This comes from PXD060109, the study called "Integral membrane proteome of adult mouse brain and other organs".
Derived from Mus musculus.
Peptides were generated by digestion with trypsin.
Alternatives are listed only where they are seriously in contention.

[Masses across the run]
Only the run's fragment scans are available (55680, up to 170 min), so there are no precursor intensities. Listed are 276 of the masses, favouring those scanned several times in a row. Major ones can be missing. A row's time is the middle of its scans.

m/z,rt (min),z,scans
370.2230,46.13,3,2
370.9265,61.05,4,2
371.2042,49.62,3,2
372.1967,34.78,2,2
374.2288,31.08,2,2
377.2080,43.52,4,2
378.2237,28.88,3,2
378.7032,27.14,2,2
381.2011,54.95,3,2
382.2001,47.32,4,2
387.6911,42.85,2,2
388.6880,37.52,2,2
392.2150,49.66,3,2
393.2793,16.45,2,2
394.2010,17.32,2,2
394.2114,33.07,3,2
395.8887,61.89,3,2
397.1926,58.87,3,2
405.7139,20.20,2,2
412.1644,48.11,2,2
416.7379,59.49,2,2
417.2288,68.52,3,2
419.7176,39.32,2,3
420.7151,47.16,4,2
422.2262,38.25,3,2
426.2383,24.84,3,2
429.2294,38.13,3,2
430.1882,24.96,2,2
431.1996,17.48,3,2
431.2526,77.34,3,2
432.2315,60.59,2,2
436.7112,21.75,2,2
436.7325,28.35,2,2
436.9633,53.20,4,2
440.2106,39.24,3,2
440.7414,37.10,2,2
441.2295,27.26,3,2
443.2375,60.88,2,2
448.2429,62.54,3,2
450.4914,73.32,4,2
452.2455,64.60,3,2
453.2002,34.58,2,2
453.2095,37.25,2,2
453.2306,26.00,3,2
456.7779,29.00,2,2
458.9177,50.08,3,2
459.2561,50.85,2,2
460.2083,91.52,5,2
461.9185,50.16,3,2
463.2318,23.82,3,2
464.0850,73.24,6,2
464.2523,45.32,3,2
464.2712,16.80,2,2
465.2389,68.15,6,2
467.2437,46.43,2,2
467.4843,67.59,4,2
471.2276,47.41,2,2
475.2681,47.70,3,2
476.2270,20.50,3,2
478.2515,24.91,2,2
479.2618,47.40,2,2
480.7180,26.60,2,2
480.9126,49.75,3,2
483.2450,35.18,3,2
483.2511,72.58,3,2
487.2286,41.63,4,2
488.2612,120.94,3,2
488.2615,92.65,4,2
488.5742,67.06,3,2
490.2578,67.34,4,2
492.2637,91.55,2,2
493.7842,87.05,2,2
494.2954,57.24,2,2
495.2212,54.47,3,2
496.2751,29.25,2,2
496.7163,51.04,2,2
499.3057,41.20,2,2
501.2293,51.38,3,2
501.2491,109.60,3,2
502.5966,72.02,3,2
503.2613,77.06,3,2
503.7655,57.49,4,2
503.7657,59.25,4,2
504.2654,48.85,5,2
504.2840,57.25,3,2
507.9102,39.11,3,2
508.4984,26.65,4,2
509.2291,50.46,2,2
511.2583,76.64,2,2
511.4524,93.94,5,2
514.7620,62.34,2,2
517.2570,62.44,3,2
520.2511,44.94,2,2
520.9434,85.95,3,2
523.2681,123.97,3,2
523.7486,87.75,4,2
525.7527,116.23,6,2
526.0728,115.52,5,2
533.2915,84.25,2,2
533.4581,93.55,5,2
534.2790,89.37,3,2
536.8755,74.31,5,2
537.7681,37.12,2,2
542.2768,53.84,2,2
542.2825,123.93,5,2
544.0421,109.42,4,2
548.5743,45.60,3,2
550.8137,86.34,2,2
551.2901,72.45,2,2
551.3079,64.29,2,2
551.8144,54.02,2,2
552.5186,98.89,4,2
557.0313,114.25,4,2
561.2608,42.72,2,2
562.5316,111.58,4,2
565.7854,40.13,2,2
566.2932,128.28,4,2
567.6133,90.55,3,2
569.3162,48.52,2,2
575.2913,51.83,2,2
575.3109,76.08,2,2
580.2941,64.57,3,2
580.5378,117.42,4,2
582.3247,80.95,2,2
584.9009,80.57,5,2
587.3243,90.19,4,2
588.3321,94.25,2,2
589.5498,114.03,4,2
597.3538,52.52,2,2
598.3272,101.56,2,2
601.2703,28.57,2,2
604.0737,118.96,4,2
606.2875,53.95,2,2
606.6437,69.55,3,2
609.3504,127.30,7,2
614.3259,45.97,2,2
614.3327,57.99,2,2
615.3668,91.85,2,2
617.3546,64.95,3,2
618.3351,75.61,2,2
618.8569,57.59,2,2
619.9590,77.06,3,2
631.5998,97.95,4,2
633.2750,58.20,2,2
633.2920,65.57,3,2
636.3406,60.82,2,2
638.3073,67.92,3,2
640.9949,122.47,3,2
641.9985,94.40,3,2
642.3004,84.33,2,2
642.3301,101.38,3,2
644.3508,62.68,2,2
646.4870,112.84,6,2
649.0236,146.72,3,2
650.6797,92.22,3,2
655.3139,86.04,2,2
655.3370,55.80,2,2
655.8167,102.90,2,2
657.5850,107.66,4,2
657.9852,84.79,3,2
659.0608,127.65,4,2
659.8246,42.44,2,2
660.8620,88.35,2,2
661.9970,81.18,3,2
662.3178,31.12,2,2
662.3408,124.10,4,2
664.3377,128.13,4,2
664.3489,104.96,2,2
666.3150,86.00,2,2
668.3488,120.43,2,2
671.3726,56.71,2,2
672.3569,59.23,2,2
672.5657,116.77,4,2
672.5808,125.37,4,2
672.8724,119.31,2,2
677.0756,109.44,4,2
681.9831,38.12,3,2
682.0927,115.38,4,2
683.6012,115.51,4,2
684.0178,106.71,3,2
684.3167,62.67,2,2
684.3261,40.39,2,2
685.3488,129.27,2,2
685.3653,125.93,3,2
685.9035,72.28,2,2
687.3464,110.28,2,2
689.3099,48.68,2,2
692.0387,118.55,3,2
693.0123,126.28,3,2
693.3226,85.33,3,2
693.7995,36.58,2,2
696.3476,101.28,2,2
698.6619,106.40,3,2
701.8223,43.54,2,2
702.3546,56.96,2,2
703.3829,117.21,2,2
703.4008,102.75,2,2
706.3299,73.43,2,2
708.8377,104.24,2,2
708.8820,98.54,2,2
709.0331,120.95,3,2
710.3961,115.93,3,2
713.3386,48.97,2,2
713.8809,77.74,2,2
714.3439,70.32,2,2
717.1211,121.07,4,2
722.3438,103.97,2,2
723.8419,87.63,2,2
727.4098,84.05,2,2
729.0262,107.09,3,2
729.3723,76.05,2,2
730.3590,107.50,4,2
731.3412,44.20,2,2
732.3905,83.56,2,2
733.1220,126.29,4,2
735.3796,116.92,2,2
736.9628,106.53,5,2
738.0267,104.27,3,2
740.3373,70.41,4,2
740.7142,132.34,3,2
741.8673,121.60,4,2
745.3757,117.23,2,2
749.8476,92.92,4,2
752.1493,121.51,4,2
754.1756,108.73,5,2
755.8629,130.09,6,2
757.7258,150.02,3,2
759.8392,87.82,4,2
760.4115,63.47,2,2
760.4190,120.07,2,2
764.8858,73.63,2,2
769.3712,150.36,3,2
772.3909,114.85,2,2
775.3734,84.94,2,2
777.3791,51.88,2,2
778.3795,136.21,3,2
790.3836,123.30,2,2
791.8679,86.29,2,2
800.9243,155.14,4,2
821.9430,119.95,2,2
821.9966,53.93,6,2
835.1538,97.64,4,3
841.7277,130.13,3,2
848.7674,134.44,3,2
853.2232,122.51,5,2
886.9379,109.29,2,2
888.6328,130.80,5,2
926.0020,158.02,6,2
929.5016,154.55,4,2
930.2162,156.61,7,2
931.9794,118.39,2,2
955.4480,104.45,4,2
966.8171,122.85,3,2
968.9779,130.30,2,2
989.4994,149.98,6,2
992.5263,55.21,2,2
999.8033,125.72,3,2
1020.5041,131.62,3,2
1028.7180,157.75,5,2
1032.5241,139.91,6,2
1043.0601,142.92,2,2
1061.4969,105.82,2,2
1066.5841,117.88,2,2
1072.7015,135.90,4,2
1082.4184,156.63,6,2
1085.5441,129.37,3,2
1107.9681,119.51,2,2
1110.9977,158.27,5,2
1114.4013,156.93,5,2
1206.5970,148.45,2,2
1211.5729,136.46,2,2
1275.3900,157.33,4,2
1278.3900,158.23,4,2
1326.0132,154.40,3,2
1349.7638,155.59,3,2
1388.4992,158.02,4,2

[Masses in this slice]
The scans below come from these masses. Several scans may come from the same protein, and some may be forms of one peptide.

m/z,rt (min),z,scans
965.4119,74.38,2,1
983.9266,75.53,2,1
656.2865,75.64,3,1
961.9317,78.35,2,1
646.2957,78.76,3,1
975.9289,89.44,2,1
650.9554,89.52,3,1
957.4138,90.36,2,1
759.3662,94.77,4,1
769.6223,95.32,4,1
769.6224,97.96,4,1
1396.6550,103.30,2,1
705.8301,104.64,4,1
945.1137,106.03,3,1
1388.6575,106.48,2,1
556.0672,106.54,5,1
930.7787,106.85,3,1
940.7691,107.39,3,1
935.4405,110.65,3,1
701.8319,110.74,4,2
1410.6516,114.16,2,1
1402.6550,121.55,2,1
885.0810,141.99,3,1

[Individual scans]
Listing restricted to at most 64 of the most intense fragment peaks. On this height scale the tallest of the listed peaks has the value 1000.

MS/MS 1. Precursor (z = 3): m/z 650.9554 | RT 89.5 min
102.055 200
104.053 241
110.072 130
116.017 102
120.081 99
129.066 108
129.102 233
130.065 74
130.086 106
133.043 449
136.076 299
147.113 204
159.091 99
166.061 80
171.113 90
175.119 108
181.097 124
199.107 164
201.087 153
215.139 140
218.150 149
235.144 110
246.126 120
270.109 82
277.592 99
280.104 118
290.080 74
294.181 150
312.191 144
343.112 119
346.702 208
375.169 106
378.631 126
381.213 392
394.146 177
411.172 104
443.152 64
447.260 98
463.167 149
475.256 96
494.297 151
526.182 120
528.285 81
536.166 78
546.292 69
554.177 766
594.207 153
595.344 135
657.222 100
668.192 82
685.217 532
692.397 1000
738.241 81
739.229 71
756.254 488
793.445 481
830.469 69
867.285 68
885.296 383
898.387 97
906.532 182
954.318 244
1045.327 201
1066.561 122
Assigned peaks:
mz,ion
147.113,y1+
218.150,y2+
381.213,y3+
494.297,y4+
595.344,y5+
692.397,y6+
346.702,y6++
793.445,y7+
906.532,y8+
1066.561,y9+
166.061,b1+
280.104,b2+
394.146,b3+
554.177,b4+
277.592,b4++
685.217,b5+
343.112,b5++
756.254,b6+
378.631,b6++
885.296,b7+
443.152,b7++
1045.327,b8+
129.102,y1-H2O+
130.086,y1-NH3+
536.166,b4-H2O+
668.192,b5-NH3+
738.241,b6-H2O+
739.229,b6-NH3+
867.285,b7-H2O+
526.182,a4+
657.222,a5+
171.113,int. TP-CO
181.097,int. TP-H2O
199.107,int. TP
201.087,int. AE
215.139,int. LT
290.080,int. EC(cam)
294.181,int. LTP-H2O
312.191,int. LTP
375.169,int. C(cam)LT
475.256,int. PTIY
546.292,int. PTIYA
102.055,Imm-E
104.053,Imm-M
110.072,Imm-H
133.043,Imm-C(cam)
136.076,Imm-Y
Best candidate: (fo)-HNNC(cam)MAEC(cam)LTPTIYAK
Confidence in the match: 90%
Source protein: Creatine kinase S-type, mitochondrial (Ckmt2, Q6P8J7)

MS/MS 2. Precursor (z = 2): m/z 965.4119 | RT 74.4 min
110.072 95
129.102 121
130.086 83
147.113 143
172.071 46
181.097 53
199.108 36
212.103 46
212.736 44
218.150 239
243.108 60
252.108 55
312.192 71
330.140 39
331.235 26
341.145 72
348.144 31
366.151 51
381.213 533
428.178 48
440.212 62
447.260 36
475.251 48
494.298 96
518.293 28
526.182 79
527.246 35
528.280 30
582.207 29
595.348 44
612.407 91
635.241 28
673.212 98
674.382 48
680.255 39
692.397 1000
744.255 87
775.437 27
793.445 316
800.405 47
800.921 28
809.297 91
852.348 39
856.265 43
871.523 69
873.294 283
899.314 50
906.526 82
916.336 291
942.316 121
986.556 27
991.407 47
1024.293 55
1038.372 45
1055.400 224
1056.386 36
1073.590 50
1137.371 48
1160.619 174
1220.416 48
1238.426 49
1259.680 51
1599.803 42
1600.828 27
Compared with scan 1, this peptide measures about 21.04 Da lighter. Recurring here: that scan's y1+, y2+, y3+, y4+, y5+, y6+, y7+ and y8+. Moved by the same mass: scan 1's b8+ to 1024.293.
Assigned peaks:
mz,ion
147.113,y1+
218.150,y2+
381.213,y3+
494.298,y4+
595.348,y5+
692.397,y6+
793.445,y7+
906.526,y8+
252.108,b2+
366.151,b3+
526.182,b4+
673.212,b5+
744.255,b6+
873.294,b7+
1024.293,b8+
1137.371,b9+
1238.426,b10+
129.102,y1-H2O+
130.086,y1-NH3+
674.382,y6-H2O+
775.437,y7-H2O+
348.144,b3-H2O+
680.255,b6-CH4SO+
809.297,b7-CH4SO+
856.265,b7-NH3+
1220.416,b10-H2O+
181.097,int. TP-H2O
199.108,int. TP
312.192,int. LTP
475.251,int. PTIY
110.072,Imm-H
Best candidate: HNNC(cam)M(ox)AEC(triox)LTPTIYAK
Confidence in the match: 90%
Source protein: Creatine kinase S-type, mitochondrial (Ckmt2, Q6P8J7)

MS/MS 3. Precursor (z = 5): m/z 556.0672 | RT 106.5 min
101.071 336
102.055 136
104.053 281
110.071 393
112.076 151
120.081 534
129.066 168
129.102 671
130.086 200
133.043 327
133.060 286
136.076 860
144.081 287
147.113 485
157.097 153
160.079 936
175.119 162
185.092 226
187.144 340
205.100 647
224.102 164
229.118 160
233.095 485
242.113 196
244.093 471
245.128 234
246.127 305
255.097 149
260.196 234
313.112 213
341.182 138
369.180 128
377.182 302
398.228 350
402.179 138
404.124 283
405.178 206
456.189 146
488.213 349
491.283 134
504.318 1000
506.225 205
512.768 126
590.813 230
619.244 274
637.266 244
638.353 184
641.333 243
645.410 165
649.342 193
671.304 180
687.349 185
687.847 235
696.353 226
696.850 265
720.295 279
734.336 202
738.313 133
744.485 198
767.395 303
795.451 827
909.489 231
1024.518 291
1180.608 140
Assigned peaks:
mz,ion
147.113,y1+
260.196,y2+
504.318,y4+
795.451,y7+
398.228,y7++
909.489,y8+
1024.518,y9+
512.768,y9++
1180.608,y11+
590.813,y11++
641.333,y12++
233.095,b2+
637.266,b6+
738.313,b7+
129.102,y1-H2O+
130.086,y1-NH3+
696.353,y13-H2O++
696.850,y13-NH3++
456.189,b5-H2O+
720.295,b7-H2O+
205.100,a2+
157.097,int. GV
185.092,int. PS
224.102,int. PSG-H2O
229.118,int. LD
242.113,int. PSG
244.093,int. DQ
245.128,int. PF
402.179,int. QC(cam)I
404.124,int. DQC(cam)
405.178,int. PSGY
506.225,int. PSGYT
649.342,int. PGHPFI
101.071,Imm-Q
104.053,Imm-M
110.071,Imm-H
120.081,Imm-F
133.043,Imm-C(cam)
136.076,Imm-Y
Best candidate: MTPSGYTLDQC(cam)IQTGVDNPGHPFIK
Confidence in the match: 90%
Source protein: Creatine kinase S-type, mitochondrial (Ckmt2, Q6P8J7)

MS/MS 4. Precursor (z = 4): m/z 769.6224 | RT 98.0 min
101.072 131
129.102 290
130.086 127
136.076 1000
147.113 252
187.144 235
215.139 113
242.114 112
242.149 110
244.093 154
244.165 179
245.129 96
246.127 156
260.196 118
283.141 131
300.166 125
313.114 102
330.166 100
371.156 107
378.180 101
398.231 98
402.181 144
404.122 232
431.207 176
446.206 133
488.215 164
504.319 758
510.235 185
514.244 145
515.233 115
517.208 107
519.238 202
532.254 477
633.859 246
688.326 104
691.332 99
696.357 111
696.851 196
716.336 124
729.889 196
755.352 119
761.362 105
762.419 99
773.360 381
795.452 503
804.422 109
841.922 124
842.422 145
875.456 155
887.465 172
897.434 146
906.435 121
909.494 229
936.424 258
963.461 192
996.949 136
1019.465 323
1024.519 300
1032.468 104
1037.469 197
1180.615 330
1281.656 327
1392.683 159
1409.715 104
Compared with scan 3, this peptide measures about 299.16 Da heavier. Recurring here: scan 3's y1+, y2+, y4+, y7+, y7++, y8+, y9+ and y11+. Moved by the same mass: scan 3's b2+ to 532.254 (b4+ here), b6+ to 936.424 (b8+ here), b7+ to 1037.469 (b9+ here).
Assigned peaks:
mz,ion
147.113,y1+
260.196,y2+
504.319,y4+
795.452,y7+
398.231,y7++
909.494,y8+
1024.519,y9+
1180.615,y11+
1281.656,y12+
1409.715,y13+
841.922,y15++
963.461,y17++
300.166,b2+
431.207,b3+
532.254,b4+
716.336,b6+
773.360,b7+
936.424,b8+
1037.469,b9+
519.238,b9++
129.102,y1-H2O+
130.086,y1-NH3+
1392.683,y13-NH3+
696.357,y13-H2O++
696.851,y13-NH3++
897.434,y16-NH3++
283.141,b2-NH3+
514.244,b4-H2O+
515.233,b4-NH3+
755.352,b7-H2O+
378.180,b7-H2O++
1019.465,b9-H2O+
510.235,b9-H2O++
688.326,b12-H2O++
187.144,int. TL-CO
215.139,int. TL
242.114,int. PSG
242.149,int. IQ
244.093,int. DQ
245.129,int. PF
330.166,int. TLD
402.181,int. QC(cam)I
404.122,int. DQC(cam)
517.208,int. LDQC(cam)
101.072,Imm-Q
136.076,Imm-Y
842.422,y15++ iso1
Best candidate: (cam)-NKMTPSGYTLDQC(cam)IQTGVDNPGHPFIK
Confidence in the match: 50%
Could also be: NK(cam)MTPSGYTLDQC(cam)IQTGVDNPGHPFIK 25%; none of these 25%
The fragments leave the site open.
Source protein: Creatine kinase S-type, mitochondrial (Ckmt2, Q6P8J7), if the peptide is right

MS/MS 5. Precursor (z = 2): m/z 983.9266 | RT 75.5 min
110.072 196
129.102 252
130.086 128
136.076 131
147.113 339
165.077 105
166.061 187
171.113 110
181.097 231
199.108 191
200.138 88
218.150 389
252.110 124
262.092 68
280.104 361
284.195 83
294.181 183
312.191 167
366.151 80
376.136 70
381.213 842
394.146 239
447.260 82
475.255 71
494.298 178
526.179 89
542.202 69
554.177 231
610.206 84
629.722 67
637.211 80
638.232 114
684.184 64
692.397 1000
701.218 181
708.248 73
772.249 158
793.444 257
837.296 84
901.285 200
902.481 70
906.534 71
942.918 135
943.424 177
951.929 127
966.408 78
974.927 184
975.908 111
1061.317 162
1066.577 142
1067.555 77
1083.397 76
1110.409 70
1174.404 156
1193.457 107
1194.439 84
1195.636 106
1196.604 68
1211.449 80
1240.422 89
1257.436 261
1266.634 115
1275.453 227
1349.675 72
Against scan 1, the neutral mass is about 15.99 Da heavier. The peaks in common include scan 1's b4+, y1+, y2+, y3+, y4+, y6+, y7+ and y8+. Shifted by that mass: that scan's b5+ to 701.218, b6+ to 772.249, b7+ to 901.285, b8+ to 1061.317.
Assigned peaks:
mz,ion
147.113,y1+
218.150,y2+
381.213,y3+
494.298,y4+
692.397,y6+
793.444,y7+
906.534,y8+
1266.634,y11+
166.061,b1+
280.104,b2+
394.146,b3+
554.177,b4+
701.218,b5+
772.249,b6+
901.285,b7+
1061.317,b8+
1174.404,b9+
1275.453,b10+
638.232,b10++
129.102,y1-H2O+
130.086,y1-NH3+
200.138,y2-H2O+
1349.675,y12-CH4SO+
262.092,b2-H2O+
376.136,b3-H2O+
637.211,b5-CH4SO+
684.184,b5-NH3+
708.248,b6-CH4SO+
837.296,b7-CH4SO+
1110.409,b9-CH4SO+
1211.449,b10-CH4SO+
1257.436,b10-H2O+
629.722,b10-NH3++
252.110,a2+
366.151,a3+
526.179,a4+
951.929,p-CH4SO++
974.927,p-H2O++
171.113,int. TP-CO
181.097,int. TP-H2O
199.108,int. TP
294.181,int. LTP-H2O
312.191,int. LTP
475.255,int. PTIY
110.072,Imm-H
136.076,Imm-Y
Best candidate: (fo)-HNNC(cam)M(ox)AEC(cam)LTPTIYAK
Confidence in the match: 80%
Could also be: none of these 20%
Source protein: Creatine kinase S-type, mitochondrial (Ckmt2, Q6P8J7), if the peptide is right

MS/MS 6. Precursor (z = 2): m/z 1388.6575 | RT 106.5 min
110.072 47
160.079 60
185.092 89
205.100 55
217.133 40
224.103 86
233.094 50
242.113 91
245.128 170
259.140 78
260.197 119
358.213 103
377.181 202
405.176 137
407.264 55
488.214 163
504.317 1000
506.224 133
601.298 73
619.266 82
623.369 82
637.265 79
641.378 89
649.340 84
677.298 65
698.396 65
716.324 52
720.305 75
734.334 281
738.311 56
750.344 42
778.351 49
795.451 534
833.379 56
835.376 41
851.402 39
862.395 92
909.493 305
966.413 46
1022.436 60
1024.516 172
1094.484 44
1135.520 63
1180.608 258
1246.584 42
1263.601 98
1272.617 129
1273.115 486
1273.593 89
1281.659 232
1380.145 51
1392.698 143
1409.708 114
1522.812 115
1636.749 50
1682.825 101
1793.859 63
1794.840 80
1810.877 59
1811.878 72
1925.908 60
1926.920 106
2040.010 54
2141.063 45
Same neutral mass as scan 3, at another charge and at about the same time. Recurring here: that scan's b6+, b7+, y2+, y4+, y7+, y8+, y9+ and y11+.
Assigned peaks:
mz,ion
260.197,y2+
407.264,y3+
504.317,y4+
641.378,y5+
698.396,y6+
795.451,y7+
909.493,y8+
1024.516,y9+
1180.608,y11+
1281.659,y12+
1409.708,y13+
1522.812,y14+
1682.825,y15+
1810.877,y16+
1925.908,y17+
1272.617,y23++
233.094,b2+
637.265,b6+
738.311,b7+
851.402,b8+
966.413,b9+
1094.484,b10+
1392.698,y13-NH3+
1793.859,y16-NH3+
1263.601,y23-H2O++
720.305,b7-H2O+
833.379,b8-H2O+
205.100,a2+
1380.145,p-NH3++
185.092,int. PS
217.133,int. PF-CO
224.103,int. PSG-H2O
242.113,int. PSG
245.128,int. PF
358.213,int. PFI
405.176,int. PSGY
506.224,int. PSGYT
649.340,int. PGHPFI
110.072,Imm-H
1811.878,y16+ iso1
1926.920,y17+ iso1
Best candidate: MTPSGYTLDQC(cam)IQTGVDNPGHPFIK
Confidence in the match: 99%
Source protein: Creatine kinase S-type, mitochondrial (Ckmt2, Q6P8J7)

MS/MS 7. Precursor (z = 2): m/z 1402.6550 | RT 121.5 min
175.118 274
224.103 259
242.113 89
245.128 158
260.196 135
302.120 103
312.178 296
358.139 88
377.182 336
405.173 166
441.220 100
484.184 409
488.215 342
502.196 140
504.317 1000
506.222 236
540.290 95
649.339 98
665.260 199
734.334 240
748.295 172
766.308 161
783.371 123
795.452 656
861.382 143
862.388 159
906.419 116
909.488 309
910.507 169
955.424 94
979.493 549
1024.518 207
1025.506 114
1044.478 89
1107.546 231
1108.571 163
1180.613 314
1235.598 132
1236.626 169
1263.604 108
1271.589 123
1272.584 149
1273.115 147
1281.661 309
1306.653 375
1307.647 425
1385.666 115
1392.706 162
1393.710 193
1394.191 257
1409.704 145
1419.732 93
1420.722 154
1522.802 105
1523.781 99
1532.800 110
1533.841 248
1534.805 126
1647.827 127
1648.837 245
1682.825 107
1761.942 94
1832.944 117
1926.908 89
Compared with scan 6, this peptide measures about 27.99 Da heavier. Shared peaks include that scan's y7+, y8+, y9+, y11+, y12+, y13+, y14+ and y15+. Shifted by that mass: that scan's b6+ to 665.260, b7+ to 766.308.
Assigned peaks:
mz,ion
260.196,y2+
504.317,y4+
795.452,y7+
909.488,y8+
1024.518,y9+
1180.613,y11+
1281.661,y12+
1409.704,y13+
1522.802,y14+
1682.825,y15+
358.139,b3+
502.196,b5+
665.260,b6+
766.308,b7+
1392.706,y13-NH3+
1263.604,y23-H2O++
484.184,b5-H2O+
748.295,b7-H2O+
861.382,b8-H2O+
224.103,int. PSG-H2O
242.113,int. PSG
405.173,int. PSGY
506.222,int. PSGYT
862.388,b8-H2O+ iso1
1393.710,y13-NH3+ iso1
Best candidate: (fo)-MTPSGYTLDQC(cam)IQTGVDNPGHPFIK
Confidence in the match: 85%
Could also be: none of these 15%
Source protein: Creatine kinase S-type, mitochondrial (Ckmt2, Q6P8J7)

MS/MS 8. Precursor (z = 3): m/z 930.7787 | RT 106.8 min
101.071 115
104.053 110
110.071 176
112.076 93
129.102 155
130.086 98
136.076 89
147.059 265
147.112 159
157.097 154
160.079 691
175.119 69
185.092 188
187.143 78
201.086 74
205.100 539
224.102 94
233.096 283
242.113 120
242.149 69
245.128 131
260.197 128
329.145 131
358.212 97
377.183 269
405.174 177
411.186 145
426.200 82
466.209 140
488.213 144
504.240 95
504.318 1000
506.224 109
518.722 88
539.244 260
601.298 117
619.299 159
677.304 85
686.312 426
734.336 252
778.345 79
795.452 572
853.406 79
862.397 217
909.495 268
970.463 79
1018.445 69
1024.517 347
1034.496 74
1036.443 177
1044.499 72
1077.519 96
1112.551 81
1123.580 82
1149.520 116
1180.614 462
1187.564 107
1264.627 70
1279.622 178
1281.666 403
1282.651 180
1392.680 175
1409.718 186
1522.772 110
Compared with scan 6, the neutral mass is about 14.01 Da heavier. The peaks in common include that scan's y2+, y4+, y7+, y8+, y9+, y11+, y12+ and y13+. Shifted by that mass, divided by the ion's charge: that scan's y23++ to 1279.622.
Assigned peaks:
mz,ion
147.112,y1+
260.197,y2+
504.318,y4+
795.452,y7+
909.495,y8+
1024.517,y9+
1123.580,y10+
1180.614,y11+
1281.666,y12+
1409.718,y13+
1522.772,y14+
970.463,y17++
1077.519,y19++
1187.564,y21++
1279.622,y23++
233.096,b2+
129.102,y1-H2O+
130.086,y1-NH3+
1264.627,y12-NH3+
1392.680,y13-NH3+
205.100,a2+
157.097,int. GV
185.092,int. PS
224.102,int. PSG-H2O
242.113,int. PSG
242.149,int. IQ
245.128,int. PF
329.145,int. VDN
358.212,int. PFI
405.174,int. PSGY
426.200,int. VDNP
506.224,int. PSGYT
101.071,Imm-Q
104.053,Imm-M
110.071,Imm-H
136.076,Imm-Y
Best candidate: MTPSGYTLDQC(pam)IQTGVDNPGHPFIK
Confidence in the match: 70%
Could also be: none of these 30%
Source protein: Creatine kinase S-type, mitochondrial (Ckmt2, Q6P8J7), if the peptide is right

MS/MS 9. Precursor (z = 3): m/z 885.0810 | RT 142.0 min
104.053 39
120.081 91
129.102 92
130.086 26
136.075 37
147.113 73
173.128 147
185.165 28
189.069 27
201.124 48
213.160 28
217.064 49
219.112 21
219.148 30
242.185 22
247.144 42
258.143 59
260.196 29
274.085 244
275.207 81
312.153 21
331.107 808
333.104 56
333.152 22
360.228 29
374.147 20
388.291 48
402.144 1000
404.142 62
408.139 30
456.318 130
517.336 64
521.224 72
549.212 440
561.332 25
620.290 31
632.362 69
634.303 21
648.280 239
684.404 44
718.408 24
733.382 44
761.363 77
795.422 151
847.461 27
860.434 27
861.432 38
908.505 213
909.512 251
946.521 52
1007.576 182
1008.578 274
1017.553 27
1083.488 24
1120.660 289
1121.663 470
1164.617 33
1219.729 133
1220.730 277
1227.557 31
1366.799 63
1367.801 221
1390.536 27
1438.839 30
Assigned peaks:
mz,ion
147.113,y1+
260.196,y2+
456.318,y4+
718.408,y6+
946.521,y8+
1017.553,y9+
1164.617,y10+
632.362,y11++
1083.488,y19++
201.124,b2+
258.143,b3+
1390.536,b13+
129.102,y1-H2O+
130.086,y1-NH3+
242.185,y2-H2O+
173.128,a2+
104.053,Imm-M
120.081,Imm-F
136.075,Imm-Y
Best candidate: TVGMVAGDEESYEVFADLFDPVIK, carrying a sodium ion in place of a proton (+21.982 Da) at an undetermined site
Confidence in the match: 40%
Could also be: none of these 60%
Source protein: Creatine kinase S-type, mitochondrial (Ckmt2, Q6P8J7), if the peptide is right

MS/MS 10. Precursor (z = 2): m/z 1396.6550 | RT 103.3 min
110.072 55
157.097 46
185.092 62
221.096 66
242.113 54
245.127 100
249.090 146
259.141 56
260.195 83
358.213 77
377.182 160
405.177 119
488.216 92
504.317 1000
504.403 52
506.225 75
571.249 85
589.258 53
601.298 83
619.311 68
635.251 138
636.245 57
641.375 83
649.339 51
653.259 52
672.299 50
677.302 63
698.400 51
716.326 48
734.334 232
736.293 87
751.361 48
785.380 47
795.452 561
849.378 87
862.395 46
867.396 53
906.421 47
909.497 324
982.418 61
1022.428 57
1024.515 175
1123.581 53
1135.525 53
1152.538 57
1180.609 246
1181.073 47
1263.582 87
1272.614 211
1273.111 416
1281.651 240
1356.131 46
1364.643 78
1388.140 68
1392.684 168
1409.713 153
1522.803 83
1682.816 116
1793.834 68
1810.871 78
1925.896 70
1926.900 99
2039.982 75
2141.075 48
Against scan 6, this peptide measures about 15.99 Da heavier. Recurring here: scan 6's y11+, y12+, y13+, y14+, y15+, y16+, y17+ and y23++. Moved by the same mass: scan 6's b2+ to 249.090, b6+ to 653.259, b8+ to 867.396, b9+ to 982.418.
Assigned peaks:
mz,ion
260.195,y2+
504.317,y4+
641.375,y5+
698.400,y6+
795.452,y7+
909.497,y8+
1024.515,y9+
1123.581,y10+
1180.609,y11+
1281.651,y12+
1409.713,y13+
1522.803,y14+
1682.816,y15+
1810.871,y16+
1925.896,y17+
1272.614,y23++
249.090,b2+
653.259,b6+
867.396,b8+
982.418,b9+
1392.684,y13-NH3+
1793.834,y16-NH3+
185.092,b2-CH4SO+
589.258,b6-CH4SO+
635.251,b6-H2O+
736.293,b7-H2O+
849.378,b8-H2O+
221.096,a2+
1388.140,p-NH3++
157.097,int. GV
242.113,int. PSG
245.127,int. PF
358.213,int. PFI
405.177,int. PSGY
506.225,int. PSGYT
619.311,int. PSGYTL
110.072,Imm-H
1273.111,y23++ iso1
1926.900,y17+ iso1
Best candidate: M(ox)TPSGYTLDQC(cam)IQTGVDNPGHPFIK
Confidence in the match: 99%
Source protein: Creatine kinase S-type, mitochondrial (Ckmt2, Q6P8J7)

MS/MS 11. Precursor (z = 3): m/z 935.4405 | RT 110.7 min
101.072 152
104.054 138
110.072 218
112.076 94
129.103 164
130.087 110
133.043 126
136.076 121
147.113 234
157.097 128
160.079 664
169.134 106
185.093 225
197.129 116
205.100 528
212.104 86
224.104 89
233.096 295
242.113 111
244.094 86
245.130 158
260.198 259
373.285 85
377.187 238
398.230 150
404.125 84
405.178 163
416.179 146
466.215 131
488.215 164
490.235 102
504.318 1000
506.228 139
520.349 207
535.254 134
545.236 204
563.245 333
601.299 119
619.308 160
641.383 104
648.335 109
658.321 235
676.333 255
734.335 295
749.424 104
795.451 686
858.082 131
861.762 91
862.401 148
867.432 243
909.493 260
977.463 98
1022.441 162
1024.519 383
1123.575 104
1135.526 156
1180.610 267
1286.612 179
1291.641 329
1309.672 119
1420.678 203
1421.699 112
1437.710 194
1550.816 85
Same neutral mass as scan 7, in a different charge state, but 11 min earlier. A modification may sit on another residue here, which would move the fragments between the two sites. Recurring here: that scan's y2+, y4+, y7+, y8+, y9+ and y11+.
Assigned peaks:
mz,ion
147.113,y1+
260.198,y2+
504.318,y4+
641.383,y5+
795.451,y7+
398.230,y7++
909.493,y8+
1024.519,y9+
1180.610,y11+
1309.672,y12+
1437.710,y13+
1550.816,y14+
977.463,y17++
1286.612,y23++
858.082,y23+++
233.096,b2+
129.103,y1-H2O+
130.087,y1-NH3+
1291.641,y12-H2O+
1420.678,y13-NH3+
205.100,a2+
157.097,int. GV
185.093,int. PS
212.104,int. NP
224.104,int. PSG-H2O
242.113,int. PSG
244.094,int. DQ
245.130,int. PF
404.125,int. DQC(cam)
405.178,int. PSGY
506.228,int. PSGYT
619.308,int. PSGYTL
101.072,Imm-Q
104.054,Imm-M
110.072,Imm-H
133.043,Imm-C(cam)
136.076,Imm-Y
Best candidate: MTPSGYTLDQC(cam)IQT(fo)GVDNPGHPFIK
Confidence in the match: 90%
Source protein: Creatine kinase S-type, mitochondrial (Ckmt2, Q6P8J7)

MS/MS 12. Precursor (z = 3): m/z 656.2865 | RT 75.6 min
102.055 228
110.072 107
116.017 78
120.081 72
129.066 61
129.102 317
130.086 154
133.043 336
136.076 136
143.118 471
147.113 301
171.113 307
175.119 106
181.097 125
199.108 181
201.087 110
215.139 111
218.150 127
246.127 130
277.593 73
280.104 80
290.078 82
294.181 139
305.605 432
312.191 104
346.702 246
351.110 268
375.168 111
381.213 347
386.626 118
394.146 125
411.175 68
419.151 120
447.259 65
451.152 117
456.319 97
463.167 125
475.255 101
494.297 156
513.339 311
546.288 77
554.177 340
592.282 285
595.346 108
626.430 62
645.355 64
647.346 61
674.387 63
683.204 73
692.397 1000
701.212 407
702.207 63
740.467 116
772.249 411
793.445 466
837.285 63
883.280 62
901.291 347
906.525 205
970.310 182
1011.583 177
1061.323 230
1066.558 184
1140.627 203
Against scan 1, the neutral mass is about 15.99 Da heavier. Recurring here: scan 1's y3+, y4+, y5+, y6+, y6++, y7+, y8+ and y9+. Moved by the same mass, divided by the ion's charge: scan 1's b5+ to 701.212, b5++ to 351.110, b6+ to 772.249, b6++ to 386.626, b7+ to 901.291.
Assigned peaks:
mz,ion
147.113,y1+
218.150,y2+
381.213,y3+
494.297,y4+
595.346,y5+
692.397,y6+
346.702,y6++
793.445,y7+
906.525,y8+
1066.558,y9+
280.104,b2+
394.146,b3+
554.177,b4+
277.593,b4++
701.212,b5+
351.110,b5++
772.249,b6+
386.626,b6++
901.291,b7+
451.152,b7++
1061.323,b8+
129.102,y1-H2O+
130.086,y1-NH3+
674.387,y6-H2O+
683.204,b5-H2O+
883.280,b7-H2O+
171.113,int. TP-CO
181.097,int. TP-H2O
199.108,int. TP
201.087,int. AE
215.139,int. LT
290.078,int. EC(cam)
294.181,int. LTP-H2O
312.191,int. LTP
375.168,int. C(cam)LT
475.255,int. PTIY
546.288,int. PTIYA
102.055,Imm-E
110.072,Imm-H
133.043,Imm-C(cam)
136.076,Imm-Y
Best candidate: (fo)-HNNC(cam)M(ox)AEC(cam)LTPTIYAK
Confidence in the match: 90%
Source protein: Creatine kinase S-type, mitochondrial (Ckmt2, Q6P8J7)

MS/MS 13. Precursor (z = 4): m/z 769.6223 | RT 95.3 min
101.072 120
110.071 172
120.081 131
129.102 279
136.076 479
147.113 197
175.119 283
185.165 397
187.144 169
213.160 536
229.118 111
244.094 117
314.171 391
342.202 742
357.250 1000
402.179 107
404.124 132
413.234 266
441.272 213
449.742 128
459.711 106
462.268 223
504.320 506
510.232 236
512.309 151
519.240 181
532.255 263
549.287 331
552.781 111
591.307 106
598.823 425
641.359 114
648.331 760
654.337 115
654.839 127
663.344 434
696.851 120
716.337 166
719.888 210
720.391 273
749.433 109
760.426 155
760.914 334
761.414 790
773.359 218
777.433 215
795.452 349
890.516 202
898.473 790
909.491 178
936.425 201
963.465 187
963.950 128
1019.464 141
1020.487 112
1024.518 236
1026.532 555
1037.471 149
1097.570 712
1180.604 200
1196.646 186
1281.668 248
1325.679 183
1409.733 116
Compared with scan 6, this peptide measures about 299.16 Da heavier. Shared peaks include scan 6's y4+, y7+, y8+, y9+, y11+, y12+ and y13+. Shifted by that mass: that scan's b2+ to 532.255 (b4+ here), b6+ to 936.425 (b8+ here), b7+ to 1037.471 (b9+ here).
Assigned peaks:
mz,ion
147.113,y1+
504.320,y4+
795.452,y7+
909.491,y8+
1024.518,y9+
1180.604,y11+
1281.668,y12+
1409.733,y13+
963.465,y17++
532.255,b4+
716.337,b6+
773.359,b7+
936.425,b8+
1037.471,b9+
519.240,b9++
129.102,y1-H2O+
696.851,y13-NH3++
459.711,b8-H2O++
1019.464,b9-H2O+
510.232,b9-H2O++
402.179,int. QC(cam)I
404.124,int. DQC(cam)
101.072,Imm-Q
110.071,Imm-H
120.081,Imm-F
136.076,Imm-Y
Best candidate: NK(cam)MTPSGYTLDQC(cam)IQTGVDNPGHPFIK
Confidence in the match: 60%
Could also be: NKM(cam)TPSGYTLDQC(cam)IQTGVDNPGHPFIK 10%; none of these 30%
The fragments leave the site open.
Source protein: Creatine kinase S-type, mitochondrial (Ckmt2, Q6P8J7), if the peptide is right

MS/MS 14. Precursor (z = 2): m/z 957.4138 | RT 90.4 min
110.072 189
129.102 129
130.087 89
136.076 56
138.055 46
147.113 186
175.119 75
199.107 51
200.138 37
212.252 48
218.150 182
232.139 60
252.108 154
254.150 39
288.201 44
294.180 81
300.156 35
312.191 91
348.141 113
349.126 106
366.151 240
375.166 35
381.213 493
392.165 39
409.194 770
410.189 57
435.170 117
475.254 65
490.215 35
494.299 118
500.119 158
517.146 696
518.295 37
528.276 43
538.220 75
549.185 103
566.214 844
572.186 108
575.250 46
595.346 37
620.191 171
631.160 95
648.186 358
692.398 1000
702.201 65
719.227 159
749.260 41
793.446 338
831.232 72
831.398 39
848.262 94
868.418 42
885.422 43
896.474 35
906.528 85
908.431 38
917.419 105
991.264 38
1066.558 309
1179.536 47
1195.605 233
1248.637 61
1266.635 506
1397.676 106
Compared with scan 2, this peptide measures about 16.00 Da lighter. The peaks in common include scan 2's y1+, y2+, y3+, y4+, y5+, y6+, y7+ and y8+.
Assigned peaks:
mz,ion
147.113,y1+
218.150,y2+
381.213,y3+
494.299,y4+
595.346,y5+
692.398,y6+
793.446,y7+
906.528,y8+
1066.558,y9+
1195.605,y10+
1266.635,y11+
1397.676,y12+
252.108,b2+
366.151,b3+
517.146,b4+
648.186,b5+
719.227,b6+
848.262,b7+
129.102,y1-H2O+
130.087,y1-NH3+
200.138,y2-H2O+
1248.637,y11-H2O+
348.141,b3-H2O+
349.126,b3-NH3+
500.119,b4-NH3+
631.160,b5-NH3+
702.201,b6-NH3+
831.232,b7-NH3+
991.264,b8-NH3+
620.191,a5+
199.107,int. TP
294.180,int. LTP-H2O
300.156,int. TPT
312.191,int. LTP
475.254,int. PTIY
110.072,Imm-H
136.076,Imm-Y
Best candidate: HNNC(triox)MAEC(cam)LTPTIYAK
Confidence in the match: 90%
Source protein: Creatine kinase S-type, mitochondrial (Ckmt2, Q6P8J7)

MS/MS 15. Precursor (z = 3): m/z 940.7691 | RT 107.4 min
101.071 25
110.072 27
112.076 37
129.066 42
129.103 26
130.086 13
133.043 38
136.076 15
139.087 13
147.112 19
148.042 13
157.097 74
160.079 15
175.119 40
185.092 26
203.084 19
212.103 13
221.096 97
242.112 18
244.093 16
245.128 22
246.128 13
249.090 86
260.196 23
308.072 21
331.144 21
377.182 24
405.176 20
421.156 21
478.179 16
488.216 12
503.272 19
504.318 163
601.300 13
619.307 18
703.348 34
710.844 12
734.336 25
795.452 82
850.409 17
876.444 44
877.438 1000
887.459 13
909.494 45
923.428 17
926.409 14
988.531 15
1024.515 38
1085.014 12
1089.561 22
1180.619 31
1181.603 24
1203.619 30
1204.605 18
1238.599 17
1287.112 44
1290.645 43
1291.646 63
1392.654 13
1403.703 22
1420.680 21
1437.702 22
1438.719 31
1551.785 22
Assigned peaks:
mz,ion
147.112,y1+
260.196,y2+
504.318,y4+
795.452,y7+
909.494,y8+
1024.515,y9+
1180.619,y11+
1437.702,y13+
249.090,b2+
129.103,y1-H2O+
130.086,y1-NH3+
1291.646,y12-H2O+
1420.680,y13-NH3+
710.844,y13-NH3++
185.092,b2-CH4SO+
221.096,a2+
242.112,int. PSG
405.176,int. PSGY
619.307,int. PSGYTL
101.071,Imm-Q
110.072,Imm-H
133.043,Imm-C(cam)
136.076,Imm-Y
Best candidate: M(ox)TPSGYTLDQC(cam)IQT(fo)GVDNPGHPFIK
Confidence in the match: 35%
Could also be: none of these 65%
Source protein: Creatine kinase S-type, mitochondrial (Ckmt2, Q6P8J7), if the peptide is right

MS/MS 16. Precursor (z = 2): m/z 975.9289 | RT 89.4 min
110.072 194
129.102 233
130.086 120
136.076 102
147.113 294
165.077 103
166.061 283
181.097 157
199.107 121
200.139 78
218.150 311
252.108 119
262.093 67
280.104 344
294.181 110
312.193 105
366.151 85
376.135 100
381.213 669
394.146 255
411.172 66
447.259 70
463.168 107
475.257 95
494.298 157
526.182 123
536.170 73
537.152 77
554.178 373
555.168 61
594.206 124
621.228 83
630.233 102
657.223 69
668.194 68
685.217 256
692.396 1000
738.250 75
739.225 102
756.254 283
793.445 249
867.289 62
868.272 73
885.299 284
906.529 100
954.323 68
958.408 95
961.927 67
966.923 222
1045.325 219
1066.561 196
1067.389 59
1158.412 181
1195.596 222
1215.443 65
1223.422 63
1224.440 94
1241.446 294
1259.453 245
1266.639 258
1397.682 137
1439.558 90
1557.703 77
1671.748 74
Same neutral mass as scan 1, at another charge and at about the same time. Recurring here: scan 1's y1+, y2+, y3+, y4+, y6+, y7+, y8+ and y9+.
Assigned peaks:
mz,ion
147.113,y1+
218.150,y2+
381.213,y3+
494.298,y4+
692.396,y6+
793.445,y7+
906.529,y8+
1066.561,y9+
1195.596,y10+
1266.639,y11+
1397.682,y12+
1557.703,y13+
1671.748,y14+
166.061,b1+
280.104,b2+
394.146,b3+
554.178,b4+
685.217,b5+
756.254,b6+
885.299,b7+
1045.325,b8+
1158.412,b9+
1259.453,b10+
630.233,b10++
129.102,y1-H2O+
130.086,y1-NH3+
200.139,y2-H2O+
262.093,b2-H2O+
376.135,b3-H2O+
536.170,b4-H2O+
537.152,b4-NH3+
668.194,b5-NH3+
738.250,b6-H2O+
739.225,b6-NH3+
867.289,b7-H2O+
868.272,b7-NH3+
1241.446,b10-H2O+
621.228,b10-H2O++
1439.558,b12-H2O+
252.108,a2+
366.151,a3+
526.182,a4+
657.223,a5+
966.923,p-H2O++
181.097,int. TP-H2O
199.107,int. TP
294.181,int. LTP-H2O
312.193,int. LTP
475.257,int. PTIY
110.072,Imm-H
136.076,Imm-Y
Best candidate: (fo)-HNNC(cam)MAEC(cam)LTPTIYAK
Confidence in the match: 90%
Source protein: Creatine kinase S-type, mitochondrial (Ckmt2, Q6P8J7)

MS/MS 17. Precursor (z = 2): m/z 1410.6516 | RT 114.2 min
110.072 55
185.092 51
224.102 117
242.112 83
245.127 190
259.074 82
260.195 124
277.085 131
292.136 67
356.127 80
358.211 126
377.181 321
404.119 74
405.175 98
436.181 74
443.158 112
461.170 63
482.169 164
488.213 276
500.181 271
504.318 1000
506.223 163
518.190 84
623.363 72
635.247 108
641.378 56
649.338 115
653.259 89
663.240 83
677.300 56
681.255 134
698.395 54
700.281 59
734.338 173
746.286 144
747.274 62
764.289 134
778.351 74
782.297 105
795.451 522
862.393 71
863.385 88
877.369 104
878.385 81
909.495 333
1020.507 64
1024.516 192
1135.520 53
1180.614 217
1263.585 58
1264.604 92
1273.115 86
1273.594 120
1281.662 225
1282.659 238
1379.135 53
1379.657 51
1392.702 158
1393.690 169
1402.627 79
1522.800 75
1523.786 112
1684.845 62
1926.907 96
Compared with scan 11, the neutral mass is about 15.99 Da heavier. The peaks in common include that scan's y2+, y4+, y5+, y7+, y8+, y9+ and y11+.
Assigned peaks:
mz,ion
260.195,y2+
504.318,y4+
641.378,y5+
698.395,y6+
795.451,y7+
909.495,y8+
1024.516,y9+
1180.614,y11+
1281.662,y12+
1522.800,y14+
277.085,b2+
461.170,b4+
518.190,b5+
681.255,b6+
782.297,b7+
1392.702,y13-NH3+
259.074,b2-H2O+
356.127,b3-H2O+
443.158,b4-H2O+
500.181,b5-H2O+
663.240,b6-H2O+
764.289,b7-H2O+
877.369,b8-H2O+
653.259,a6+
185.092,int. PS
224.102,int. PSG-H2O
242.112,int. PSG
245.127,int. PF
358.211,int. PFI
405.175,int. PSGY
506.223,int. PSGYT
110.072,Imm-H
1282.659,y12+ iso1
Best candidate: (fo)-M(ox)TPSGYTLDQC(cam)IQTGVDNPGHPFIK
Confidence in the match: 85%
Could also be: none of these 15%
Source protein: Creatine kinase S-type, mitochondrial (Ckmt2, Q6P8J7)

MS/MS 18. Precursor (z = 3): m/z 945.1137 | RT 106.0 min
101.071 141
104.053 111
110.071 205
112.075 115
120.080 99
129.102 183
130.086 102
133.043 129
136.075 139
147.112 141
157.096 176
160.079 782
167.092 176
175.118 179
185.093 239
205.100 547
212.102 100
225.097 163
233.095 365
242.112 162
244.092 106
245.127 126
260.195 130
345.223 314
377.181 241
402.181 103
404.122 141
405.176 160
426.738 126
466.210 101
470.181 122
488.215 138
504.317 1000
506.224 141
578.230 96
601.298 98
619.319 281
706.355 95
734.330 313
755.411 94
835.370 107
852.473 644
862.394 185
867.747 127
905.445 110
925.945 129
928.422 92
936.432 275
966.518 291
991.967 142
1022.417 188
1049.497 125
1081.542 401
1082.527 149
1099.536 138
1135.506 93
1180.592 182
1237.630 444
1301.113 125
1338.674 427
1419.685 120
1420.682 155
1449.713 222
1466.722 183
Compared with scan 6, the neutral mass is about 57.02 Da heavier. The peaks in common include that scan's b2+, y2+ and y4+. Moved by the same mass: scan 6's y6+ to 755.411, y7+ to 852.473, y8+ to 966.518, y9+ to 1081.542, y11+ to 1237.630.
Assigned peaks:
mz,ion
147.112,y1+
260.195,y2+
504.317,y4+
755.411,y6+
852.473,y7+
426.738,y7++
966.518,y8+
1081.542,y9+
1180.592,y10+
1237.630,y11+
619.319,y11++
1338.674,y12+
1466.722,y13+
991.967,y17++
1301.113,y23++
867.747,y23+++
233.095,b2+
129.102,y1-H2O+
130.086,y1-NH3+
1449.713,y13-NH3+
925.945,y16-NH3++
205.100,a2+
157.096,int. GV
185.093,int. PS
212.102,int. NP
242.112,int. PSG
244.092,int. DQ
245.127,int. PF
402.181,int. QC(cam)I
404.122,int. DQC(cam)
405.176,int. PSGY
506.224,int. PSGYT
101.071,Imm-Q
104.053,Imm-M
110.071,Imm-H
120.080,Imm-F
133.043,Imm-C(cam)
136.075,Imm-Y
Best candidate: MTPSGYTLDQC(cam)IQTGVDNPGH(cam)PFIK
Confidence in the match: 75%
Could also be: none of these 25%
Source protein: Creatine kinase S-type, mitochondrial (Ckmt2, Q6P8J7), if the peptide is right

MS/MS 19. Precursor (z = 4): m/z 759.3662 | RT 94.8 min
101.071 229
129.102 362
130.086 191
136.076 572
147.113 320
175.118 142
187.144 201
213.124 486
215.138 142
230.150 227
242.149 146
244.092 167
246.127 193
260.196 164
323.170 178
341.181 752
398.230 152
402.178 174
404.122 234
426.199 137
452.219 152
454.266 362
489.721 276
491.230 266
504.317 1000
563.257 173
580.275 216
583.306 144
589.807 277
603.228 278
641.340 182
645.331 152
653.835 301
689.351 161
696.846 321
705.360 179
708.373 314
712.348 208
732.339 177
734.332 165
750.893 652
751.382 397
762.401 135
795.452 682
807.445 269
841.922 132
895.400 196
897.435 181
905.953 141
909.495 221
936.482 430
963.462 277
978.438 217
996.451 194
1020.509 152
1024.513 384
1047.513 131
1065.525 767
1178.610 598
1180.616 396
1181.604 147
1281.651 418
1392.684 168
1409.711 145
Compared with scan 10, the neutral mass is about 242.14 Da heavier. The peaks in common include that scan's y2+, y4+, y7+, y8+, y9+, y11+, y12+ and y13+. Shifted by that mass: scan 10's b2+ to 491.230 (b4+ here), b6+ to 895.400 (b8+ here).
Assigned peaks:
mz,ion
147.113,y1+
260.196,y2+
504.317,y4+
795.452,y7+
398.230,y7++
909.495,y8+
1024.513,y9+
1180.616,y11+
1281.651,y12+
641.340,y12++
1409.711,y13+
705.360,y13++
841.922,y15++
905.953,y16++
963.462,y17++
491.230,b4+
732.339,b7+
895.400,b8+
996.451,b9+
129.102,y1-H2O+
130.086,y1-NH3+
1392.684,y13-NH3+
696.846,y13-NH3++
897.435,y16-NH3++
978.438,b9-H2O+
489.721,b9-H2O++
187.144,int. TL-CO
215.138,int. TL
242.149,int. IQ
244.092,int. DQ
402.178,int. QC(cam)I
404.122,int. DQC(cam)
426.199,int. VDNP
101.071,Imm-Q
136.076,Imm-Y
Best candidate: NKM(ox)TPSGYTLDQC(cam)IQTGVDNPGHPFIK
Confidence in the match: 99%
Source protein: Creatine kinase S-type, mitochondrial (Ckmt2, Q6P8J7)

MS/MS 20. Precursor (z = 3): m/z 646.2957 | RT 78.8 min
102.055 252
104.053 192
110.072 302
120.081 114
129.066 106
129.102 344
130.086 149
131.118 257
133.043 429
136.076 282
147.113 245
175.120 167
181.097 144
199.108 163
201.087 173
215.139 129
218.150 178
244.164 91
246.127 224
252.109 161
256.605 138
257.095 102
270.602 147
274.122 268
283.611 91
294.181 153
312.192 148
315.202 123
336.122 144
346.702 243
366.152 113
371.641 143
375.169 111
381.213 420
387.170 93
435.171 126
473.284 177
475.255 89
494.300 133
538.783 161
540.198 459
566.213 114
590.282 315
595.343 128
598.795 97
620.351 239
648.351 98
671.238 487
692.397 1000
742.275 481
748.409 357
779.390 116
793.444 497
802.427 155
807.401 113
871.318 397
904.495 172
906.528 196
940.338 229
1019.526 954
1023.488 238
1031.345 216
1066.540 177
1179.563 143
Against scan 16, the neutral mass is about 13.98 Da lighter. Shared peaks include that scan's y1+, y2+, y3+, y4+, y6+, y7+ and y8+. Moved by the same mass: scan 16's b4+ to 540.198, b5+ to 671.238, b6+ to 742.275, b7+ to 871.318, b8+ to 1031.345.
Assigned peaks:
mz,ion
147.113,y1+
218.150,y2+
381.213,y3+
494.300,y4+
595.343,y5+
692.397,y6+
346.702,y6++
793.444,y7+
906.528,y8+
252.109,b2+
366.152,b3+
540.198,b4+
270.602,b4++
671.238,b5+
336.122,b5++
742.275,b6+
371.641,b6++
871.318,b7+
1031.345,b8+
129.102,y1-H2O+
130.086,y1-NH3+
181.097,int. TP-H2O
199.108,int. TP
201.087,int. AE
215.139,int. LT
246.127,int. C(cam)L-CO
274.122,int. C(cam)L
294.181,int. LTP-H2O
312.192,int. LTP
375.169,int. C(cam)LT
475.255,int. PTIY
102.055,Imm-E
104.053,Imm-M
110.072,Imm-H
133.043,Imm-C(cam)
136.076,Imm-Y
Best candidate: HNNC(pam)MAEC(cam)LTPTIYAK
Confidence in the match: 90%
Source protein: Creatine kinase S-type, mitochondrial (Ckmt2, Q6P8J7)

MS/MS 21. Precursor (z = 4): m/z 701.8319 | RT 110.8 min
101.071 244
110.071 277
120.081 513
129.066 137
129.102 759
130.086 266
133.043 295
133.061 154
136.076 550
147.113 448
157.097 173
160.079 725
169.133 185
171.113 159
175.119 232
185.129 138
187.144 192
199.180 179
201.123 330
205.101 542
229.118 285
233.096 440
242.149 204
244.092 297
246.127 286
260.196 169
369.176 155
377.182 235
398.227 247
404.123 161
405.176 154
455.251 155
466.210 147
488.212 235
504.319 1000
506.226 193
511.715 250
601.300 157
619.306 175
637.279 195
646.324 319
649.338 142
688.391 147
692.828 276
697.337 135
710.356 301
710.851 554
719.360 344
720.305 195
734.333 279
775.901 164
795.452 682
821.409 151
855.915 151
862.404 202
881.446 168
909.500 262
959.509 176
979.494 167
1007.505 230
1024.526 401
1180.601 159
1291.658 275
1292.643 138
Assigned peaks:
mz,ion
147.113,y1+
260.196,y2+
504.319,y4+
795.452,y7+
398.227,y7++
909.500,y8+
455.251,y8++
1024.526,y9+
1180.601,y11+
719.360,y13++
775.901,y14++
855.915,y15++
233.096,b2+
129.102,y1-H2O+
130.086,y1-NH3+
1007.505,y9-NH3+
1291.658,y12-H2O+
646.324,y12-H2O++
710.356,y13-H2O++
710.851,y13-NH3++
720.305,b7-H2O+
205.101,a2+
697.337,p-H2O++++
157.097,int. GV
201.123,int. LD-CO
229.118,int. LD
242.149,int. IQ
244.092,int. DQ
404.123,int. DQC(cam)
405.176,int. PSGY
506.226,int. PSGYT
619.306,int. PSGYTL
101.071,Imm-Q
110.071,Imm-H
120.081,Imm-F
133.043,Imm-C(cam)
136.076,Imm-Y
Best candidate: MTPSGYTLDQC(cam)IQT(fo)GVDNPGHPFIK
Confidence in the match: 40%
Could also be: none of these 60%
Source protein: Creatine kinase S-type, mitochondrial (Ckmt2, Q6P8J7), if the peptide is right

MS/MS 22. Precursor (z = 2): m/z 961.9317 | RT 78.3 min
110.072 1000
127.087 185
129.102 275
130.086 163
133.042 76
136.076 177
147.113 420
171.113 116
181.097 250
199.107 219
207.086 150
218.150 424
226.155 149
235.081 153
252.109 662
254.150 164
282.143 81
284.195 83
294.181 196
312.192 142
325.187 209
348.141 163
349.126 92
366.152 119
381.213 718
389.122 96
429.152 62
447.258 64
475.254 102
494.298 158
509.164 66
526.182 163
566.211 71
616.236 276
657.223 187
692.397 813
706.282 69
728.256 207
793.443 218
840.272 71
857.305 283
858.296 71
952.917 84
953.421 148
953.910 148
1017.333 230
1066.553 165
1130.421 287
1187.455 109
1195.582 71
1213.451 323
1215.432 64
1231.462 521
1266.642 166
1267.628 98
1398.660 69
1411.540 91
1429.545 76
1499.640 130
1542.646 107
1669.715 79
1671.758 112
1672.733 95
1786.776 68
Against scan 14, this peptide measures about 9.04 Da heavier. The peaks in common include that scan's y1+, y2+, y3+, y4+, y6+, y7+, y9+ and y11+. Moved by the same mass: that scan's b4+ to 526.182, b5+ to 657.223, b6+ to 728.256, b7+ to 857.305.
Assigned peaks:
mz,ion
147.113,y1+
218.150,y2+
381.213,y3+
494.298,y4+
692.397,y6+
793.443,y7+
1066.553,y9+
1266.642,y11+
1671.758,y14+
252.109,b2+
366.152,b3+
526.182,b4+
657.223,b5+
728.256,b6+
857.305,b7+
1017.333,b8+
509.164,b8++
1130.421,b9+
1231.462,b10+
616.236,b10++
1429.545,b12+
1542.646,b13+
129.102,y1-H2O+
130.086,y1-NH3+
235.081,b2-NH3+
348.141,b3-H2O+
349.126,b3-NH3+
840.272,b7-NH3+
1213.451,b10-H2O+
1411.540,b12-H2O+
706.282,b12-H2O++
952.917,p-H2O++
953.421,p-NH3++
171.113,int. TP-CO
181.097,int. TP-H2O
199.107,int. TP
294.181,int. LTP-H2O
312.192,int. LTP
389.122,int. NNC(cam)
475.254,int. PTIY
110.072,Imm-H
133.042,Imm-C(cam)
136.076,Imm-Y
Best candidate: HNNC(cam)MAEC(cam)LTPTIYAK
Confidence in the match: 99%
Source protein: Creatine kinase S-type, mitochondrial (Ckmt2, Q6P8J7)

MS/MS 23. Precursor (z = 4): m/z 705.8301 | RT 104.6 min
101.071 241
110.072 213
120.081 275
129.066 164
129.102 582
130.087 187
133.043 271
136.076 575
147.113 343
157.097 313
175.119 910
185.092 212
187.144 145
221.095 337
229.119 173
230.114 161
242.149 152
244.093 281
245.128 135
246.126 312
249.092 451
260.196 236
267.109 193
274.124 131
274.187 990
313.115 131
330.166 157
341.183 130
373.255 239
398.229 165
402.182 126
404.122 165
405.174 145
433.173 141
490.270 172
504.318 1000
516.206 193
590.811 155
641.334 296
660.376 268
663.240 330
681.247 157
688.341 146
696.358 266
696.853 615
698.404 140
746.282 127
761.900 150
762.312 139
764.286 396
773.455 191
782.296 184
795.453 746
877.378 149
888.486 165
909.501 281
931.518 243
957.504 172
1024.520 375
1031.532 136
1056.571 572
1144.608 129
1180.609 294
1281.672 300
The same neutral mass as scan 17, at another charge, but 10 min earlier. A modification may sit on another residue here, which would move the fragments between the two sites. Recurring here: that scan's y2+, y4+, y6+, y7+, y8+, y9+, y11+ and y12+.
Assigned peaks:
mz,ion
147.113,y1+
260.196,y2+
504.318,y4+
698.404,y6+
795.453,y7+
398.229,y7++
909.501,y8+
1024.520,y9+
1180.609,y11+
590.811,y11++
1281.672,y12+
641.334,y12++
761.900,y14++
249.092,b2+
681.247,b6+
782.296,b7+
129.102,y1-H2O+
130.087,y1-NH3+
341.183,y6-NH3++
696.358,y13-H2O++
696.853,y13-NH3++
185.092,b2-CH4SO+
663.240,b6-H2O+
764.286,b7-H2O+
877.378,b8-H2O+
221.095,a2+
157.097,int. GV
229.119,int. LD
230.114,int. QT
242.149,int. IQ
244.093,int. DQ
245.128,int. PF
246.126,int. C(cam)I-CO
274.124,int. C(cam)I
330.166,int. TLD
402.182,int. QC(cam)I
404.122,int. DQC(cam)
433.173,int. PS(fo)GY
101.071,Imm-Q
110.072,Imm-H
120.081,Imm-F
133.043,Imm-C(cam)
136.076,Imm-Y
Best candidate: M(ox)TPS(fo)GYTLDQC(cam)IQTGVDNPGHPFIK
Confidence in the match: 70%
Could also be: M(ox)TPSGYT(fo)LDQC(cam)IQTGVDNPGHPFIK 10%; none of these 20%
The fragments leave the site open.
Source protein: Creatine kinase S-type, mitochondrial (Ckmt2, Q6P8J7), if the peptide is right

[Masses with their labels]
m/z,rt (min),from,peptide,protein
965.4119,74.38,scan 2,HNNC(cam)M(ox)AEC(triox)LTPTIYAK,Ckmt2
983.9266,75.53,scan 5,(fo)-HNNC(cam)M(ox)AEC(cam)LTPTIYAK (uncertain),"Ckmt2, if the peptide is right"
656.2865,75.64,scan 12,(fo)-HNNC(cam)M(ox)AEC(cam)LTPTIYAK,Ckmt2
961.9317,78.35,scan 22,HNNC(cam)MAEC(cam)LTPTIYAK,Ckmt2
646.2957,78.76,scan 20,HNNC(pam)MAEC(cam)LTPTIYAK,Ckmt2
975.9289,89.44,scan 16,(fo)-HNNC(cam)MAEC(cam)LTPTIYAK,Ckmt2
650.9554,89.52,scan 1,(fo)-HNNC(cam)MAEC(cam)LTPTIYAK,Ckmt2
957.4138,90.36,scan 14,HNNC(triox)MAEC(cam)LTPTIYAK,Ckmt2
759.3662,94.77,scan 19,NKM(ox)TPSGYTLDQC(cam)IQTGVDNPGHPFIK,Ckmt2
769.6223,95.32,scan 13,NK(cam)MTPSGYTLDQC(cam)IQTGVDNPGHPFIK (uncertain),"Ckmt2, if the peptide is right"
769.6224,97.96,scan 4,(cam)-NKMTPSGYTLDQC(cam)IQTGVDNPGHPFIK (uncertain),"Ckmt2, if the peptide is right"
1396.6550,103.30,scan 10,M(ox)TPSGYTLDQC(cam)IQTGVDNPGHPFIK,Ckmt2
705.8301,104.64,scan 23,M(ox)TPS(fo)GYTLDQC(cam)IQTGVDNPGHPFIK (uncertain),"Ckmt2, if the peptide is right"
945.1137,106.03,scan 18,MTPSGYTLDQC(cam)IQTGVDNPGH(cam)PFIK (uncertain),"Ckmt2, if the peptide is right"
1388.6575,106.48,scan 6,MTPSGYTLDQC(cam)IQTGVDNPGHPFIK,Ckmt2
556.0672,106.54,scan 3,MTPSGYTLDQC(cam)IQTGVDNPGHPFIK,Ckmt2
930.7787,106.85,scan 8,MTPSGYTLDQC(pam)IQTGVDNPGHPFIK (uncertain),"Ckmt2, if the peptide is right"
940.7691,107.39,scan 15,M(ox)TPSGYTLDQC(cam)IQT(fo)GVDNPGHPFIK (only a guess),"Ckmt2, if the peptide is right"
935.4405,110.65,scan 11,MTPSGYTLDQC(cam)IQT(fo)GVDNPGHPFIK,Ckmt2
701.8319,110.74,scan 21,MTPSGYTLDQC(cam)IQT(fo)GVDNPGHPFIK (only a guess),"Ckmt2, if the peptide is right"
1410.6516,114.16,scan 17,(fo)-M(ox)TPSGYTLDQC(cam)IQTGVDNPGHPFIK,Ckmt2
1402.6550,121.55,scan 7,(fo)-MTPSGYTLDQC(cam)IQTGVDNPGHPFIK,Ckmt2
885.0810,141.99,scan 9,TVGMVAGDEESYEVFADLFDPVIK with a sodium ion in place of a proton (+21.982 Da) (unlocalised) (only a guess),"Ckmt2, if the peptide is right"

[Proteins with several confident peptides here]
- Scans 1, 2, 3, 6, 7, 10, 11, 12, 14, 16, 17, 19, 20 and 22: 3 peptides of Creatine kinase S-type, mitochondrial (Ckmt2, Q6P8J7). These scans cover residues 60-75 and 78-104 of its 419 residues. Scans 4, 5, 8, 9, 13, 15, 18, 21 and 23 may belong here too.